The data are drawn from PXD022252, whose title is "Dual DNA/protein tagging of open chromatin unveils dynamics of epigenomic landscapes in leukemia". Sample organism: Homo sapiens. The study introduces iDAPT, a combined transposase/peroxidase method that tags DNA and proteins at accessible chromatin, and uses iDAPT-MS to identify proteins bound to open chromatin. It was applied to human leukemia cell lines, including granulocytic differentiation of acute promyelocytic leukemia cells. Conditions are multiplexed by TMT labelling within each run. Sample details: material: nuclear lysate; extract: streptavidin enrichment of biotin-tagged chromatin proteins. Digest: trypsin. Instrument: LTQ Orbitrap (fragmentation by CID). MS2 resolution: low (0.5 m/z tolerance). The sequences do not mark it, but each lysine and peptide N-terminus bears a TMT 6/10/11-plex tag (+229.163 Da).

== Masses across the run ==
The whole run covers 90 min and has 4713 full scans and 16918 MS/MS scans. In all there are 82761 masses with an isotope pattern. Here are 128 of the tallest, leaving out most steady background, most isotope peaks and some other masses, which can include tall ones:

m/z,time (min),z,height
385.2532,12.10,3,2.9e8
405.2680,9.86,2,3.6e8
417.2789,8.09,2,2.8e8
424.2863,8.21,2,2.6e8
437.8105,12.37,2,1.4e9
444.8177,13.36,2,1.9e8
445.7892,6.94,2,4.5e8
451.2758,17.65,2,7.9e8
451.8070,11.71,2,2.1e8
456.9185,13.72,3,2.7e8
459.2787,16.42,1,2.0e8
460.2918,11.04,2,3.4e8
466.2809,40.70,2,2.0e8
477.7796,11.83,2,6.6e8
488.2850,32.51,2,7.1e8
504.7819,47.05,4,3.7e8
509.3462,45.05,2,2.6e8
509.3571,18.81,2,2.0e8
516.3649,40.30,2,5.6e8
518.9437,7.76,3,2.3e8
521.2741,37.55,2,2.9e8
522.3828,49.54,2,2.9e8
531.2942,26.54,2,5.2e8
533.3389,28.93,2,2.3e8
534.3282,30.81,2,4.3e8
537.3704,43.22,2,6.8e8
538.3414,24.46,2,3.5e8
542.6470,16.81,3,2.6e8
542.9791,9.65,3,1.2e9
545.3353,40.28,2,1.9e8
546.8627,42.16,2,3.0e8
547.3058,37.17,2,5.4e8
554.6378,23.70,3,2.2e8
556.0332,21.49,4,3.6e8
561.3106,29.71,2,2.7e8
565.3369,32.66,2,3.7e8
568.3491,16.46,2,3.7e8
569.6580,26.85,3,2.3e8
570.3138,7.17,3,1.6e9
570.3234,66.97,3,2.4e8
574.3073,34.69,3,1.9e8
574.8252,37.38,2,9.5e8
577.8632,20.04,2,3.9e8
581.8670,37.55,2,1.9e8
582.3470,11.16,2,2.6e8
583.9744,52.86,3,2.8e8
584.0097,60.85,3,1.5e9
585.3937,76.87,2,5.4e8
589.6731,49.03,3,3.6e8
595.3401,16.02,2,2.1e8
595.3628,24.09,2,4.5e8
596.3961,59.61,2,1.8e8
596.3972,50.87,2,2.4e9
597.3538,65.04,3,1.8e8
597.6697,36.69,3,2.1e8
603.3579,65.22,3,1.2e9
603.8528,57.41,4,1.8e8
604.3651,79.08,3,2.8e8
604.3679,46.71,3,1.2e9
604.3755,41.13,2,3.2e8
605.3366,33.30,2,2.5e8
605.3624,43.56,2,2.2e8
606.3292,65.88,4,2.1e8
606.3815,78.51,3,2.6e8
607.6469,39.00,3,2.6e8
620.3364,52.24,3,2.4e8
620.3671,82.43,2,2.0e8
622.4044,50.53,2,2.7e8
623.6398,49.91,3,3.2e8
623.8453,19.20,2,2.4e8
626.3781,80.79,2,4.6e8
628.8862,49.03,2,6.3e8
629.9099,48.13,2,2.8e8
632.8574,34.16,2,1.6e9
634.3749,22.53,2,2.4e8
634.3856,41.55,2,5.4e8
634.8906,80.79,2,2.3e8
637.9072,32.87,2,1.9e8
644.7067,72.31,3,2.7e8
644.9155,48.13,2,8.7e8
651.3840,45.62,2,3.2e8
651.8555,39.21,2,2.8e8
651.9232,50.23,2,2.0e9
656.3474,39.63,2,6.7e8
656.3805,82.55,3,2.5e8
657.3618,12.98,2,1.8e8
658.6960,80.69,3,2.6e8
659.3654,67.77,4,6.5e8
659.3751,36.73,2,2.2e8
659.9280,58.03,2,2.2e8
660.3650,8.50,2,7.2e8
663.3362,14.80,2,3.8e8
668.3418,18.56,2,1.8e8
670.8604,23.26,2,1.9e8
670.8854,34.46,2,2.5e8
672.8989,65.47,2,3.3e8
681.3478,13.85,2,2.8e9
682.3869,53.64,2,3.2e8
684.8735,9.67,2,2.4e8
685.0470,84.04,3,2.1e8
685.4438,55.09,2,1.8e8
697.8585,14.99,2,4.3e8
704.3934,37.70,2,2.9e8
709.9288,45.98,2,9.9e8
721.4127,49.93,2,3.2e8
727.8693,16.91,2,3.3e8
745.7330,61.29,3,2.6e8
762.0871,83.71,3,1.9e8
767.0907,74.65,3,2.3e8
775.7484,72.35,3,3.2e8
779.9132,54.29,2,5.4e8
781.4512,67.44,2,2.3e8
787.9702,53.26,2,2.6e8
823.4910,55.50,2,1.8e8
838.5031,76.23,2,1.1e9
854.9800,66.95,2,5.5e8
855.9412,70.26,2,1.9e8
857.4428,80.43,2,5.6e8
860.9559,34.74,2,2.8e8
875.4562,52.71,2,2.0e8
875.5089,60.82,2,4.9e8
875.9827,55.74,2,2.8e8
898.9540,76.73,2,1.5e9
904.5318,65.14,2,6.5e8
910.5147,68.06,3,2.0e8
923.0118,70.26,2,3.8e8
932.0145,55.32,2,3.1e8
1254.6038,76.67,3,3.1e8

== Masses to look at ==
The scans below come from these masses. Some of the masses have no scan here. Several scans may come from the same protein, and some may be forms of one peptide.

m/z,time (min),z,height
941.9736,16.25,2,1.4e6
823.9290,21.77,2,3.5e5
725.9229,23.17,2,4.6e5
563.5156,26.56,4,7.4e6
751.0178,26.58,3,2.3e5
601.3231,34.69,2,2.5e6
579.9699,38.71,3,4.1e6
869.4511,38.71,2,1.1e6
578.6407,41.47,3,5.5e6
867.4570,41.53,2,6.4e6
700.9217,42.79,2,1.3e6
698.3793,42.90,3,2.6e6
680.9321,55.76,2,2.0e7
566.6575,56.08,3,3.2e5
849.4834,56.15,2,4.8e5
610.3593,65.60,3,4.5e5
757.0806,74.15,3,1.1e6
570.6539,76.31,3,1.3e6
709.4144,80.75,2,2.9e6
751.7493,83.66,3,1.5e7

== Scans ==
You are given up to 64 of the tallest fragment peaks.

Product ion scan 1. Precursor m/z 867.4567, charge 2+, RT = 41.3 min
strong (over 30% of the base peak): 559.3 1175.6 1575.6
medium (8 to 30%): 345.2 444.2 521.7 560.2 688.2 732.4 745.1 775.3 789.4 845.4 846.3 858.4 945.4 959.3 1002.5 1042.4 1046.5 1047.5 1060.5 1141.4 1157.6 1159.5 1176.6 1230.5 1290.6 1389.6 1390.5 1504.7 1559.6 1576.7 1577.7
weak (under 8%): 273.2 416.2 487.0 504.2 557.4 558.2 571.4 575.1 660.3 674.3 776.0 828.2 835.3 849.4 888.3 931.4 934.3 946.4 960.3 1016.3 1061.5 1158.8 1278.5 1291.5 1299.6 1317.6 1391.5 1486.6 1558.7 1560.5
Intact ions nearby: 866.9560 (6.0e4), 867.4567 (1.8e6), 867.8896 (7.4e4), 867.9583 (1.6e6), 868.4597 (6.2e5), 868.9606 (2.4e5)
Assigned peaks:
y_4	504.2
y_5 +A	575.1
y_6 +V	674.3
y_7 +T	775.3
y_8 +I	888.3
y_9 +G	945.4
y_10 +T	1046.5
y_11 +E	1175.6
y_12 +D	1290.6
y_13 +V	1389.6
b_1 +D	345.2
b_2 +V	444.2
b_3 +D	559.3
b_4 +E	688.2
b_5 +T	789.4
b_6 +G	846.3
b_7 +I	959.3
b_8 +T	1060.5
b_9 +V	1159.5
b_10 +A	1230.5
b_11 +S	1317.6
b_13 +LE	1559.6
y_5-H2O	557.4
y_5-NH3	558.2
y_11-H2O	1157.6
b_6-H2O	828.2
b_8-H2O	1042.4
b_11-H2O	1299.6
a_2	416.2
a_4	660.3
a_7	931.4
precursor-H2O 2+	858.4
b_3 13C	560.2
y_9 13C	946.4
b_7 13C	960.3
y_10 13C	1047.5
b_8 13C	1061.5
y_11-H2O 13C	1158.8
y_11 13C	1176.6
y_12 13C	1291.5
y_13 13C	1390.5
b_13 13C	1560.5
ID: DVDETGITVASLER
Probability: 99%

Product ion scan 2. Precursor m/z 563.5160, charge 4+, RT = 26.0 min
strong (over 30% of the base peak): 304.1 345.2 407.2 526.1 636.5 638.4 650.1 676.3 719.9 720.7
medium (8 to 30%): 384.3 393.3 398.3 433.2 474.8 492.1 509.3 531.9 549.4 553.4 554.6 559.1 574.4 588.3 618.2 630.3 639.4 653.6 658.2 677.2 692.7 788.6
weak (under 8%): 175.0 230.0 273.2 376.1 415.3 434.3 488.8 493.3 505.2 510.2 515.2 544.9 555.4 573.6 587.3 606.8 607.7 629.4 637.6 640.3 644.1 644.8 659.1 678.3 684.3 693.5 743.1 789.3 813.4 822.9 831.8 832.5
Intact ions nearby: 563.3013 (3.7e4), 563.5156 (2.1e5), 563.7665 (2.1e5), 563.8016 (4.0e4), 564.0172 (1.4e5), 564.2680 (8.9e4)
Assigned peaks:
y_2 +ER	304.1
y_3 +E	433.2
y_8 2+	509.3
y_10 2+ +EE	638.4
y_11 2+ +Y	719.9
y_12 2+ +H	788.6
y_13 2+ +S	831.8
y_15 3+ +FP	636.5
b_1 +D	345.2
b_2 +F	492.1
b_4 +PS	676.3
b_5 +H	813.4
b_5 2+	407.2
b_6 2+ +Y	488.8
b_7 2+ +E	553.4
b_8 2+ +E	618.2
b_9 2+ +A	653.6
b_14 3+	650.1
y_3-H2O	415.3
y_12 3+ or b_11 3+	526.1
precursor-H2O 4+	559.1
b_2 13C	493.3
ID: DFPSHYEEALRDEEER
Probability: 99%

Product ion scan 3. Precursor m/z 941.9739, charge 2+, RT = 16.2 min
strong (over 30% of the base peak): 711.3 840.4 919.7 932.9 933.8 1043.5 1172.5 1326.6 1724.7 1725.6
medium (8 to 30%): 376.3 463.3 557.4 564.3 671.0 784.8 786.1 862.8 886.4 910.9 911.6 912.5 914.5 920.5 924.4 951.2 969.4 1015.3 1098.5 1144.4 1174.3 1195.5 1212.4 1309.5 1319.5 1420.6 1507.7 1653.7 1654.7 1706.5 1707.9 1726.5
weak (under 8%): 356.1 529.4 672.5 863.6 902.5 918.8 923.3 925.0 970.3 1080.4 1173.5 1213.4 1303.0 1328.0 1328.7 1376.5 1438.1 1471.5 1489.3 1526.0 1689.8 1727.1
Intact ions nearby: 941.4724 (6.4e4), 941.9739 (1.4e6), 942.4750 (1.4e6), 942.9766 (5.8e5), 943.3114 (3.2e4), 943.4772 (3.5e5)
Assigned peaks:
y_1 +K	376.3
y_2 +S	463.3
y_3 +T	564.3
y_4 +F	711.3
y_5 +E	840.4
y_6 +E	969.4
y_7 +E	1098.5
y_8 +N	1212.4
y_9 +N	1326.6
b_3 +PTE	557.4
b_6 +NNE	914.5
b_7 +E	1043.5
b_8 +E	1172.5
b_9 +F	1319.5
b_10 +T	1420.6
b_11 +S	1507.7
y_7-H2O	1080.4
y_8-NH3	1195.5
y_9-NH3	1309.5
a_3	529.4
a_6	886.4
precursor-H2O 2+	932.9
y_6 13C	970.3
b_8 13C	1173.5
y_8 13C	1213.4
ID: PTENNEEEFTSK
Probability: 99%

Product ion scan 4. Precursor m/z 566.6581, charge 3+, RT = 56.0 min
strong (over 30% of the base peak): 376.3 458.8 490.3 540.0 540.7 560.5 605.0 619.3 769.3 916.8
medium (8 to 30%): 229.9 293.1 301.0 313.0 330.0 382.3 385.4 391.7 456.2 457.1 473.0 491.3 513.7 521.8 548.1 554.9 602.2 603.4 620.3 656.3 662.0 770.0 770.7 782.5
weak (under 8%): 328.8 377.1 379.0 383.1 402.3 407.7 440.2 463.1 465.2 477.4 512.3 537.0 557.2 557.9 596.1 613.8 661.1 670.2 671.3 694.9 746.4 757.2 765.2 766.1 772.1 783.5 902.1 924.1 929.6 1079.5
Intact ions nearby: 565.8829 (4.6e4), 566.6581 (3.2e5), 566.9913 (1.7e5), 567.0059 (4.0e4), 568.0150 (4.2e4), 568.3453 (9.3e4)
Assigned peaks:
y_1 +K	376.3
y_2 +N	490.3
y_3 +E	619.3
y_4 +Y	782.5
y_4 2+	391.7
y_5 +F	929.6
y_5 2+	465.2
y_6 2+ +L	521.8
b_5	656.3
b_5 2+	328.8
b_6 +L	769.3
b_6 2+	385.4
b_7 2+ +F	458.8
b_8 +Y	1079.5
b_8 2+	540.7
b_9 2+ +E	605.0
b_10 2+ +N	662.0
y_5-H2O 2+	456.2
b_2-H2O	382.3
y_1 13C	377.1
y_2 13C	491.3
y_3 13C	620.3
y_4 13C	783.5
ID: GLNAALFYENK
Probability: 99%

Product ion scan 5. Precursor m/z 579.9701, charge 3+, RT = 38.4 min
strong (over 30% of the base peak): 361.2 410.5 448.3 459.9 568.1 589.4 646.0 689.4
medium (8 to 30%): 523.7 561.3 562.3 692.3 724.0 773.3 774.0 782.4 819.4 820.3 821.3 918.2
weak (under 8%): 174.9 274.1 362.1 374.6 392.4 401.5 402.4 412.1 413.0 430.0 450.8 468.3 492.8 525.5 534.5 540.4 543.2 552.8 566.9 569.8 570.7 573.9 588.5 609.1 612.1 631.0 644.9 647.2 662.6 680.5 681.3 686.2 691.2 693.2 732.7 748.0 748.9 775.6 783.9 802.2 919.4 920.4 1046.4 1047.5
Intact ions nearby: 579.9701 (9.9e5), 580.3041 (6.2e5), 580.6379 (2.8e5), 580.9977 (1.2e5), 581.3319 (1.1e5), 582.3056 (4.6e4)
Assigned peaks:
y_1 +R	174.9
y_2 +V	274.1
y_3 +S	361.2
y_4 +S	448.3
y_5 +L	561.3
y_6 +M	692.3
y_7 +Q	820.3
y_7 2+	410.5
b_5 2+	374.6
b_6 +A	819.4
b_7 2+ +V	459.9
b_8 +Q	1046.4
b_8 2+	523.7
b_9 2+ +M	589.4
b_10 2+ +L	646.0
b_11 2+ +S	689.4
b_12 2+ +S	732.7
b_13 2+ +V	782.4
b_7-H2O 2+	450.8
b_11-H2O 2+	680.5
b_12-H2O 2+	724.0
b_13-H2O 2+	773.3
precursor-H2O 3+	573.9
y_3 13C	362.1
y_5 13C	562.3
y_6 13C	693.2
y_7 13C	821.3
b_8 13C	1047.5
ID: SSSQEAVQMLSSVR
Probability: 99%

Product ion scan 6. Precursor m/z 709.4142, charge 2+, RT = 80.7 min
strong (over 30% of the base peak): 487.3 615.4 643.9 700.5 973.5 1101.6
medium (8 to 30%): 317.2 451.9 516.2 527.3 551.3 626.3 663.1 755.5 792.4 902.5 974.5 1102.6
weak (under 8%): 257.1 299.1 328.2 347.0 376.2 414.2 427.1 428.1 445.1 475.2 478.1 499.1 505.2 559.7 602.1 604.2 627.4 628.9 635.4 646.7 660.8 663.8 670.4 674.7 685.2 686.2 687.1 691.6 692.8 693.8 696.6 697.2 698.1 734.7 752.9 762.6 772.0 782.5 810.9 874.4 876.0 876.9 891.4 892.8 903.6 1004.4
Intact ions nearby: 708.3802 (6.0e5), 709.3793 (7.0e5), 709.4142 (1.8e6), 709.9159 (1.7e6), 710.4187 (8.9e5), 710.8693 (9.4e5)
Assigned peaks:
y_3 +QGL	317.2
y_4 +Q	445.1
y_5 +A	516.2
y_7 +EF	792.4
y_8 +V	891.4
b_2 +AI	414.2
b_3 +I	527.3
b_4 +V	626.3
b_5 +E	755.5
b_6 +F	902.5
b_7 +A	973.5
b_8 +Q	1101.6
y_3-H2O	299.1
y_4-NH3	428.1
precursor-H2O 2+	700.5
b_4 13C	627.4
b_6 13C	903.6
b_7 13C	974.5
b_8 13C	1102.6
ID: AIIVEFAQQGL
Probability: 99%

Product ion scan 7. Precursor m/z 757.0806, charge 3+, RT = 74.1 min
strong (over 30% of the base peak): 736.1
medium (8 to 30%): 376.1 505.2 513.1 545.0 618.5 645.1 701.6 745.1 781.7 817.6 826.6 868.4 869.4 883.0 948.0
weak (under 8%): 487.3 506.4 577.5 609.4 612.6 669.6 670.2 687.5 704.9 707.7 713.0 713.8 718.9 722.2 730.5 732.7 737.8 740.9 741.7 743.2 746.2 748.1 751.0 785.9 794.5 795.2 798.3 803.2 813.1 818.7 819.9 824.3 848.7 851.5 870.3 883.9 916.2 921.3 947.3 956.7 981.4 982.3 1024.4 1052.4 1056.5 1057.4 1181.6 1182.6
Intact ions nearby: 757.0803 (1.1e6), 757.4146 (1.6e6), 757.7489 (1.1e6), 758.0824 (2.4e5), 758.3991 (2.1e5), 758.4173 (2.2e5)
Assigned peaks:
y_1 +K	376.1
y_2 +E	505.2
y_3 +L	618.5
y_4 +Y	781.7
y_5 +S	868.4
y_6 +L	981.4
y_7 +A	1052.4
y_8 +E	1181.6
b_7 2+	545.0
b_8 2+ +E	609.4
b_9 2+ +A	645.1
b_10 2+ +L	701.6
b_11 2+ +S	745.1
b_12 2+ +Y	826.6
b_13 2+ +L	883.0
b_14 2+ +E	948.0
b_11-H2O 2+	736.1
b_12-H2O 2+	817.6
y_2 13C	506.4
y_5 13C	869.4
y_8 13C	1182.6
ID: RLPVM[+15.9949]MDEALSYLEK
Probability: 50%
Alternatives: RLPVMM[+15.9949]DEALSYLEK, 45%

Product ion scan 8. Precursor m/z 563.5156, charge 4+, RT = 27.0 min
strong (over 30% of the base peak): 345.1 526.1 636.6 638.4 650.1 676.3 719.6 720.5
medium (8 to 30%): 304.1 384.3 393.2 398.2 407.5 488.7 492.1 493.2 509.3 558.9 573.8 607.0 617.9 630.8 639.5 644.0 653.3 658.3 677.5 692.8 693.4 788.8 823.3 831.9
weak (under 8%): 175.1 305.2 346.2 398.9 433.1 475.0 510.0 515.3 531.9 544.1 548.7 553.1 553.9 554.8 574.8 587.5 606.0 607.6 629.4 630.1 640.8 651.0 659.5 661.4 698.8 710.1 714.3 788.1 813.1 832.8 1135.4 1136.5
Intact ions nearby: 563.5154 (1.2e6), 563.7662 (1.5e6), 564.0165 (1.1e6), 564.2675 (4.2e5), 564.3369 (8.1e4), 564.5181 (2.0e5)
Same precursor as scan 2. Shared peaks include that scan's y_2, y_3, y_8 2+, y_10 2+, y_11 2+, y_12 2+, y_13 2+ and y_15 3+.
Assigned peaks:
y_1 +R	175.1
y_2 +E	304.1
y_3 +E	433.1
y_8 2+	509.3
y_9 2+ +E	573.8
y_10 2+ +E	638.4
y_11 2+ +Y	719.6
y_12 2+ +H	788.8
y_12 3+	526.1
y_13 2+ +S	831.9
y_15 3+ +FP	636.6
b_1 +D	345.1
b_2 +F	492.1
b_4 +PS	676.3
b_5 2+ +H	407.5
b_6 2+ +Y	488.7
b_8 2+ +EE	617.9
b_9 2+ +A	653.3
b_13 3+	607.0
b_14 3+ +E	650.1
y_4-H2O	544.1
b_4-H2O	658.3
y_13-NH3 2+ or y_13-H2O 2+	823.3
precursor-H2O 4+	558.9
b_4-H2O 13C	659.5
b_4 13C	677.5
ID: DFPSHYEEALRDEEER
Probability: 99%

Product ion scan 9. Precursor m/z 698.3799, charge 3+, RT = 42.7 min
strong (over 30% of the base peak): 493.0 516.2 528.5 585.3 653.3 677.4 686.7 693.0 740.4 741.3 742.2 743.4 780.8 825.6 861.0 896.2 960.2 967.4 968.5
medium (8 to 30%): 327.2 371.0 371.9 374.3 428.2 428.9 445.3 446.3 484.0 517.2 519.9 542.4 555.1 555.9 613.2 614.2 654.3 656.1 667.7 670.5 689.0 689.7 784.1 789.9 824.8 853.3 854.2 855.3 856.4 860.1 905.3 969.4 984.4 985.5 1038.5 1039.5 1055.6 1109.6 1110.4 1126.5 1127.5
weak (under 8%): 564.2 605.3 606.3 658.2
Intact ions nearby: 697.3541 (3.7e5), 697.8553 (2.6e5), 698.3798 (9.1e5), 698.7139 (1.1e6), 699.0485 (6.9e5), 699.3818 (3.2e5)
Assigned peaks:
y_3 +AQR	374.3
y_4 +A	445.3
y_5 +A	516.2
y_6 +H	653.3
y_6 2+	327.2
y_7 +S	740.4
y_8 +L	853.3
y_9 +N	967.4
y_10 +A	1038.5
y_10 2+	519.9
y_11 +A	1109.6
b_3 +QLA	542.4
b_4 +A	613.2
b_5 +E	742.2
b_6 +L	855.3
b_7 +E	984.4
b_8 +A	1055.6
b_9 +A	1126.5
b_9 2+	564.2
b_11 2+ +NL	677.4
b_14 2+ +SHA	824.8
b_16 2+ +AA	896.2
b_17 2+ +Q	960.2
y_4-NH3 or b_6 2+	428.2
y_11 2+ or b_9-H2O 2+	555.1
y_4 13C	446.3
y_5 13C	517.2
y_6 13C	654.3
y_7 13C	741.3
b_5 13C	743.4
ID: QLAAELEAANLSHAAAQR
Probability: 99%

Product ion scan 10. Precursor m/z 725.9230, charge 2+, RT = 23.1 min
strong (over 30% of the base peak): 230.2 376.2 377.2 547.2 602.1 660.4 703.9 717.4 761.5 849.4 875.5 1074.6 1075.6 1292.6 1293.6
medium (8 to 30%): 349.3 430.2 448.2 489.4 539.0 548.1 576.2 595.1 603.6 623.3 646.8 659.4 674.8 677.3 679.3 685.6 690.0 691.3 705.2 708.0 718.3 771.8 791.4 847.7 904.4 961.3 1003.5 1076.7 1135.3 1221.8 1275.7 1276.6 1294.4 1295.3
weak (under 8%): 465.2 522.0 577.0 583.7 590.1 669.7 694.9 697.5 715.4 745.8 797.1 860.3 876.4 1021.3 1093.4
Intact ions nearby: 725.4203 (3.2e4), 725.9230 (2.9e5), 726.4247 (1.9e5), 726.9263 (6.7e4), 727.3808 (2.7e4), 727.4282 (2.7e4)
Assigned peaks:
y_1 +K	376.2
y_3 +GN	547.2
y_4 +L	660.4
y_5 +T	761.5
y_6 +N	875.5
y_7 +Q	1003.5
y_8 +A	1074.6
b_1 +F	377.2
b_2 +A	448.2
b_3 +Q	576.2
b_5 +NT	791.4
b_6 +L	904.4
b_7 +G	961.3
b_2-H2O	430.2
a_1	349.3
y_3 13C	548.1
b_3 13C	577.0
ID: FAQNTLGNK
Probability: 99%

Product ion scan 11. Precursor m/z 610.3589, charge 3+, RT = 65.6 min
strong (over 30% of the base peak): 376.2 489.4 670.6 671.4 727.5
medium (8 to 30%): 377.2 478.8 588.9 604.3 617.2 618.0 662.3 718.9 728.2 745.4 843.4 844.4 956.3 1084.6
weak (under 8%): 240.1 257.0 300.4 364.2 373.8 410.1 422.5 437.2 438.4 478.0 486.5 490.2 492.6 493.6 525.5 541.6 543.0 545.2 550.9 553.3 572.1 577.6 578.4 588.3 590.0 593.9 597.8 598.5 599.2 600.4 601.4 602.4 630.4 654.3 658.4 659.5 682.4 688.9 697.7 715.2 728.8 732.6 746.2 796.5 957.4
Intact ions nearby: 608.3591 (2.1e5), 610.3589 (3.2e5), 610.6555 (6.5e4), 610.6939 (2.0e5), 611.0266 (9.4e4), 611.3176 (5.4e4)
Assigned peaks:
y_1 +K	376.2
y_2 +L	489.4
y_3 +Q	617.2
y_4 +Q	745.4
y_5 2+ +Q	437.2
b_2 +WE	545.2
b_3 +L	658.4
b_4 +G	715.2
b_5 +Q	843.4
b_6 +L	956.3
b_6 2+	478.8
b_7 +Q	1084.6
b_9 2+ +QQ	670.6
b_10 2+ +L	727.5
a_3	630.4
b_9-H2O 2+ or b_9-NH3 2+	662.3
b_10-H2O 2+ or b_10-NH3 2+	718.9
precursor-H2O 3+	604.3
y_1 13C	377.2
y_2 13C	490.2
b_3 13C	659.5
y_4 13C	746.2
b_6 13C	957.4
ID: WELGQLQQQLK
Probability: 99%

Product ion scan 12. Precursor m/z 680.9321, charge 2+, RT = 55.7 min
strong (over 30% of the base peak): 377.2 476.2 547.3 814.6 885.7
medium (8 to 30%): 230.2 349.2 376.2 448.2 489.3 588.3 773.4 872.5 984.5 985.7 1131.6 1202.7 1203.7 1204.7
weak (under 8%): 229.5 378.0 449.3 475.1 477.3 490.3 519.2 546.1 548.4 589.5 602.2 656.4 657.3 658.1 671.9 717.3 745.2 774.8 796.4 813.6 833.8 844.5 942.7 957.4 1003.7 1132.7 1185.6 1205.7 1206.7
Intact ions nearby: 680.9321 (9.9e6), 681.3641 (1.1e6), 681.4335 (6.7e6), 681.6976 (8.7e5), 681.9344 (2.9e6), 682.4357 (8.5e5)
Assigned peaks:
y_1 +K	376.2
y_2 +L	489.3
y_3 +V	588.3
y_4 +E	717.3
y_5 +P	814.6
y_6 +A	885.7
y_7 +V	984.5
b_1 +F	377.2
b_2 +V	476.2
b_3 +A	547.3
b_5 +PE	773.4
b_6 +V	872.5
y_5-H2O	796.4
a_1	349.2
a_2	448.2
a_3	519.2
precursor-H2O 2+	671.9
b_1 13C	378.0
b_2 13C	477.3
y_2 13C	490.3
b_3 13C	548.4
y_3 13C	589.5
y_7 13C	985.7
ID: FVAPEVLK
Probability: 99%

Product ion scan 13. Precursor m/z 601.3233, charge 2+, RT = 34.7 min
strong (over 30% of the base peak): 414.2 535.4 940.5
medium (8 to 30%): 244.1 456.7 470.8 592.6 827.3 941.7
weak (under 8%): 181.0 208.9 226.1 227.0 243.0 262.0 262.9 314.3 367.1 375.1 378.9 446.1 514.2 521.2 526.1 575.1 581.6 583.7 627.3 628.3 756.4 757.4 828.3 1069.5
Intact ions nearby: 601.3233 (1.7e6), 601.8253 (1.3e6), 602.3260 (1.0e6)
Assigned peaks:
y_2 +EN	262.0
y_3 +I	375.1
y_4 +A	446.1
b_3 +HFL	627.3
b_4 +E	756.4
b_5 +A	827.3
b_5 2+	414.2
b_6 +I	940.5
b_6 2+	470.8
b_7 +E	1069.5
b_7 2+	535.4
y_2-H2O	244.1
precursor-H2O 2+	592.6
b_3 13C	628.3
b_4 13C	757.4
b_5 13C	828.3
b_6 13C	941.7
ID: HFLEAIEN
Probability: 99%

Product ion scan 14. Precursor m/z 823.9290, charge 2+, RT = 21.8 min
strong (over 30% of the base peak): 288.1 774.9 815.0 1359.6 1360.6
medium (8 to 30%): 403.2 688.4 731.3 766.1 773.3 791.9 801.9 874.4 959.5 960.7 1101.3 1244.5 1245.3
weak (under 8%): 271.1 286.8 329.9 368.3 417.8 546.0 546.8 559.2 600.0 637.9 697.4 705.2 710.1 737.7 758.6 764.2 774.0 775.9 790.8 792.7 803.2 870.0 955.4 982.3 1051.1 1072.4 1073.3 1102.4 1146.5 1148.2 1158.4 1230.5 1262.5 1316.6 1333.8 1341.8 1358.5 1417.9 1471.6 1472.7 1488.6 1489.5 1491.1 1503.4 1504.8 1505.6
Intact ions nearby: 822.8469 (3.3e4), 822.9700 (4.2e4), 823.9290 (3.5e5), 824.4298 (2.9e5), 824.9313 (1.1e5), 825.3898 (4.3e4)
Assigned peaks:
y_2 +LR	288.1
y_3 +D	403.2
y_6 +LGD	688.4
y_8 +GE	874.4
y_10 +VQ	1101.3
y_12 +SQ	1316.6
b_3 +TSQ	546.0
b_5 +VQ	773.3
b_7 +GE	959.5
b_8 +L	1072.4
b_10 +GD	1244.5
b_11 +D	1359.6
b_12 +L	1472.7
y_2-NH3	271.1
precursor-H2O 2+	815.0
b_8 13C	1073.3
y_10 13C	1102.4
b_11 13C	1360.6
ID: TSQVQGELGDDLR
Probability: 99%

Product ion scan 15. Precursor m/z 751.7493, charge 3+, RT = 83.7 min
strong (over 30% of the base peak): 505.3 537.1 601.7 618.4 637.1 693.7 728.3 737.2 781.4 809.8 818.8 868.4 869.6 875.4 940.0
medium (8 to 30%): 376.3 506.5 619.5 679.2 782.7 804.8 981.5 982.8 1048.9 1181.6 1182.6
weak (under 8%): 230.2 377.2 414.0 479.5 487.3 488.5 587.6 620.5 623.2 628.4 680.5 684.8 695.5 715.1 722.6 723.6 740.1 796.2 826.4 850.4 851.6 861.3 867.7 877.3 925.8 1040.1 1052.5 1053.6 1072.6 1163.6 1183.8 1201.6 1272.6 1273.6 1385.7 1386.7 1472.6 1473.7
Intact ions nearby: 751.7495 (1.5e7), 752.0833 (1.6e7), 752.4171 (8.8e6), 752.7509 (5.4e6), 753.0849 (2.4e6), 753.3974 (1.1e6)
Assigned peaks:
y_1 +K	376.3
y_2 +E	505.3
y_3 +L	618.4
y_4 +Y	781.4
y_5 +S	868.4
y_6 +L	981.5
y_7 +A	1052.5
y_8 +E	1181.6
b_4	695.5
b_5 +M	826.4
b_5 2+	414.0
b_7 +MD	1072.6
b_7 2+	537.1
b_8 +E	1201.6
b_8 2+	601.7
b_9 +A	1272.6
b_9 2+	637.1
b_10 +L	1385.7
b_10 2+	693.7
b_11 +S	1472.6
b_11 2+	737.2
b_12 2+ +Y	818.8
b_13 2+ +L	875.4
y_2-H2O	487.3
y_5-H2O	850.4
y_8-H2O	1163.6
y_1 13C	377.2
y_3 13C	619.5
y_5-H2O 13C	851.6
y_8 13C	1182.6
b_11 13C	1473.7
ID: RLPVMMDEALSYLEK
Probability: 99%

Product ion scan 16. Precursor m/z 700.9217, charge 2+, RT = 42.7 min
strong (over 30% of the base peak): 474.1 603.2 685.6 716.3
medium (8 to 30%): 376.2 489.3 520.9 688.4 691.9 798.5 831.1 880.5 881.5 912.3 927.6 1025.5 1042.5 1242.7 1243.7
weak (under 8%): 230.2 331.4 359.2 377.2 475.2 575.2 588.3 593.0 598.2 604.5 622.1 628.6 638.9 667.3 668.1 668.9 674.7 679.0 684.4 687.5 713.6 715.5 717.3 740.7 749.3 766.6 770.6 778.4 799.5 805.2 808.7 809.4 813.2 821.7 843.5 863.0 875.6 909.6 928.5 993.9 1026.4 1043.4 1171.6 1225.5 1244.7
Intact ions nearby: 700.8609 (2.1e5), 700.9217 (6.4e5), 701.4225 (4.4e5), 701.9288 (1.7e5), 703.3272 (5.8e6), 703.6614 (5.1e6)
Assigned peaks:
y_1 +K	376.2
y_2 +L	489.3
y_3 +V	588.3
y_4 +P	685.6
y_5 +I	798.5
y_6 +E	927.6
y_7 +D	1042.5
b_2 +ED	474.1
b_3 +E	603.2
b_4 +I	716.3
b_5 +P	813.2
b_6 +V	912.3
b_7 +L	1025.5
y_6-H2O	909.6
a_3	575.2
precursor-H2O 2+	691.9
y_1 13C	377.2
b_2 13C	475.2
b_4 13C	717.3
y_5 13C	799.5
y_6 13C	928.5
b_7 13C	1026.4
y_7 13C	1043.4
ID: EDEIPVLK
Probability: 99%

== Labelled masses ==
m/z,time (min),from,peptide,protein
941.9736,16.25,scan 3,PTENNEEEFTSK,EIF5B
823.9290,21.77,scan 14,TSQVQGELGDDLR,MYO18B
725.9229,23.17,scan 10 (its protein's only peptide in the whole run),FAQNTLGNK,SLC40A1 (rests on one peptide)
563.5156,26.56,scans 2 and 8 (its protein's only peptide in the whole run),DFPSHYEEALRDEEER,MAGEB1 (rests on one peptide)
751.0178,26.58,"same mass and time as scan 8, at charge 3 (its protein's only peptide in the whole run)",DFPSHYEEALRDEEER,MAGEB1 (rests on one peptide)
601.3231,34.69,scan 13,HFLEAIEN,ZC3H15
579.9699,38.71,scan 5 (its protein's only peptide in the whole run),SSSQEAVQMLSSVR,TTC27 (rests on one peptide)
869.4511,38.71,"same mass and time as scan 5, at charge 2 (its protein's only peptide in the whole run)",SSSQEAVQMLSSVR,TTC27 (rests on one peptide)
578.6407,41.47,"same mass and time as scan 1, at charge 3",DVDETGITVASLER,ZC3H15
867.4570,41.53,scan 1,DVDETGITVASLER,ZC3H15
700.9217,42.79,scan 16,EDEIPVLK,EIF5B
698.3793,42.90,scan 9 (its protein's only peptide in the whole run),QLAAELEAANLSHAAAQR,HMX3 (rests on one peptide)
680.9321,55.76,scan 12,FVAPEVLK,RPS6KA1 (or a close relative)
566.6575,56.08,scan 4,GLNAALFYENK,EIF5B
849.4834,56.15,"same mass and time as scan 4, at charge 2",GLNAALFYENK,EIF5B
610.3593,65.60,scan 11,WELGQLQQQLK,MYO18B
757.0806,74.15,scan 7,RLPVM[+15.9949]MDEALSYLEK (site uncertain),ALG5
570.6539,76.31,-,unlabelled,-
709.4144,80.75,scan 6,AIIVEFAQQGL,EIF5B
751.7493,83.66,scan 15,RLPVMMDEALSYLEK,ALG5

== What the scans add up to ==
- Scans 1 and 13: 2 peptides of Zinc finger CCCH domain-containing protein 15 (ZC3H15, Q8WU90). These scans cover residues 182-189 and 341-354 of its 426 residues.
- Scans 3, 4, 6 and 16: 4 peptides of Eukaryotic translation initiation factor 5B (EIF5B, O60841). These scans cover residues 83-94, 793-812 and 953-960 of its 1220 residues.
- Scans 11 and 14: 2 peptides of Unconventional myosin-XVIIIb (MYO18B, Q8IUG5). These scans cover residues 358-370 and 1639-1649 of its 2567 residues.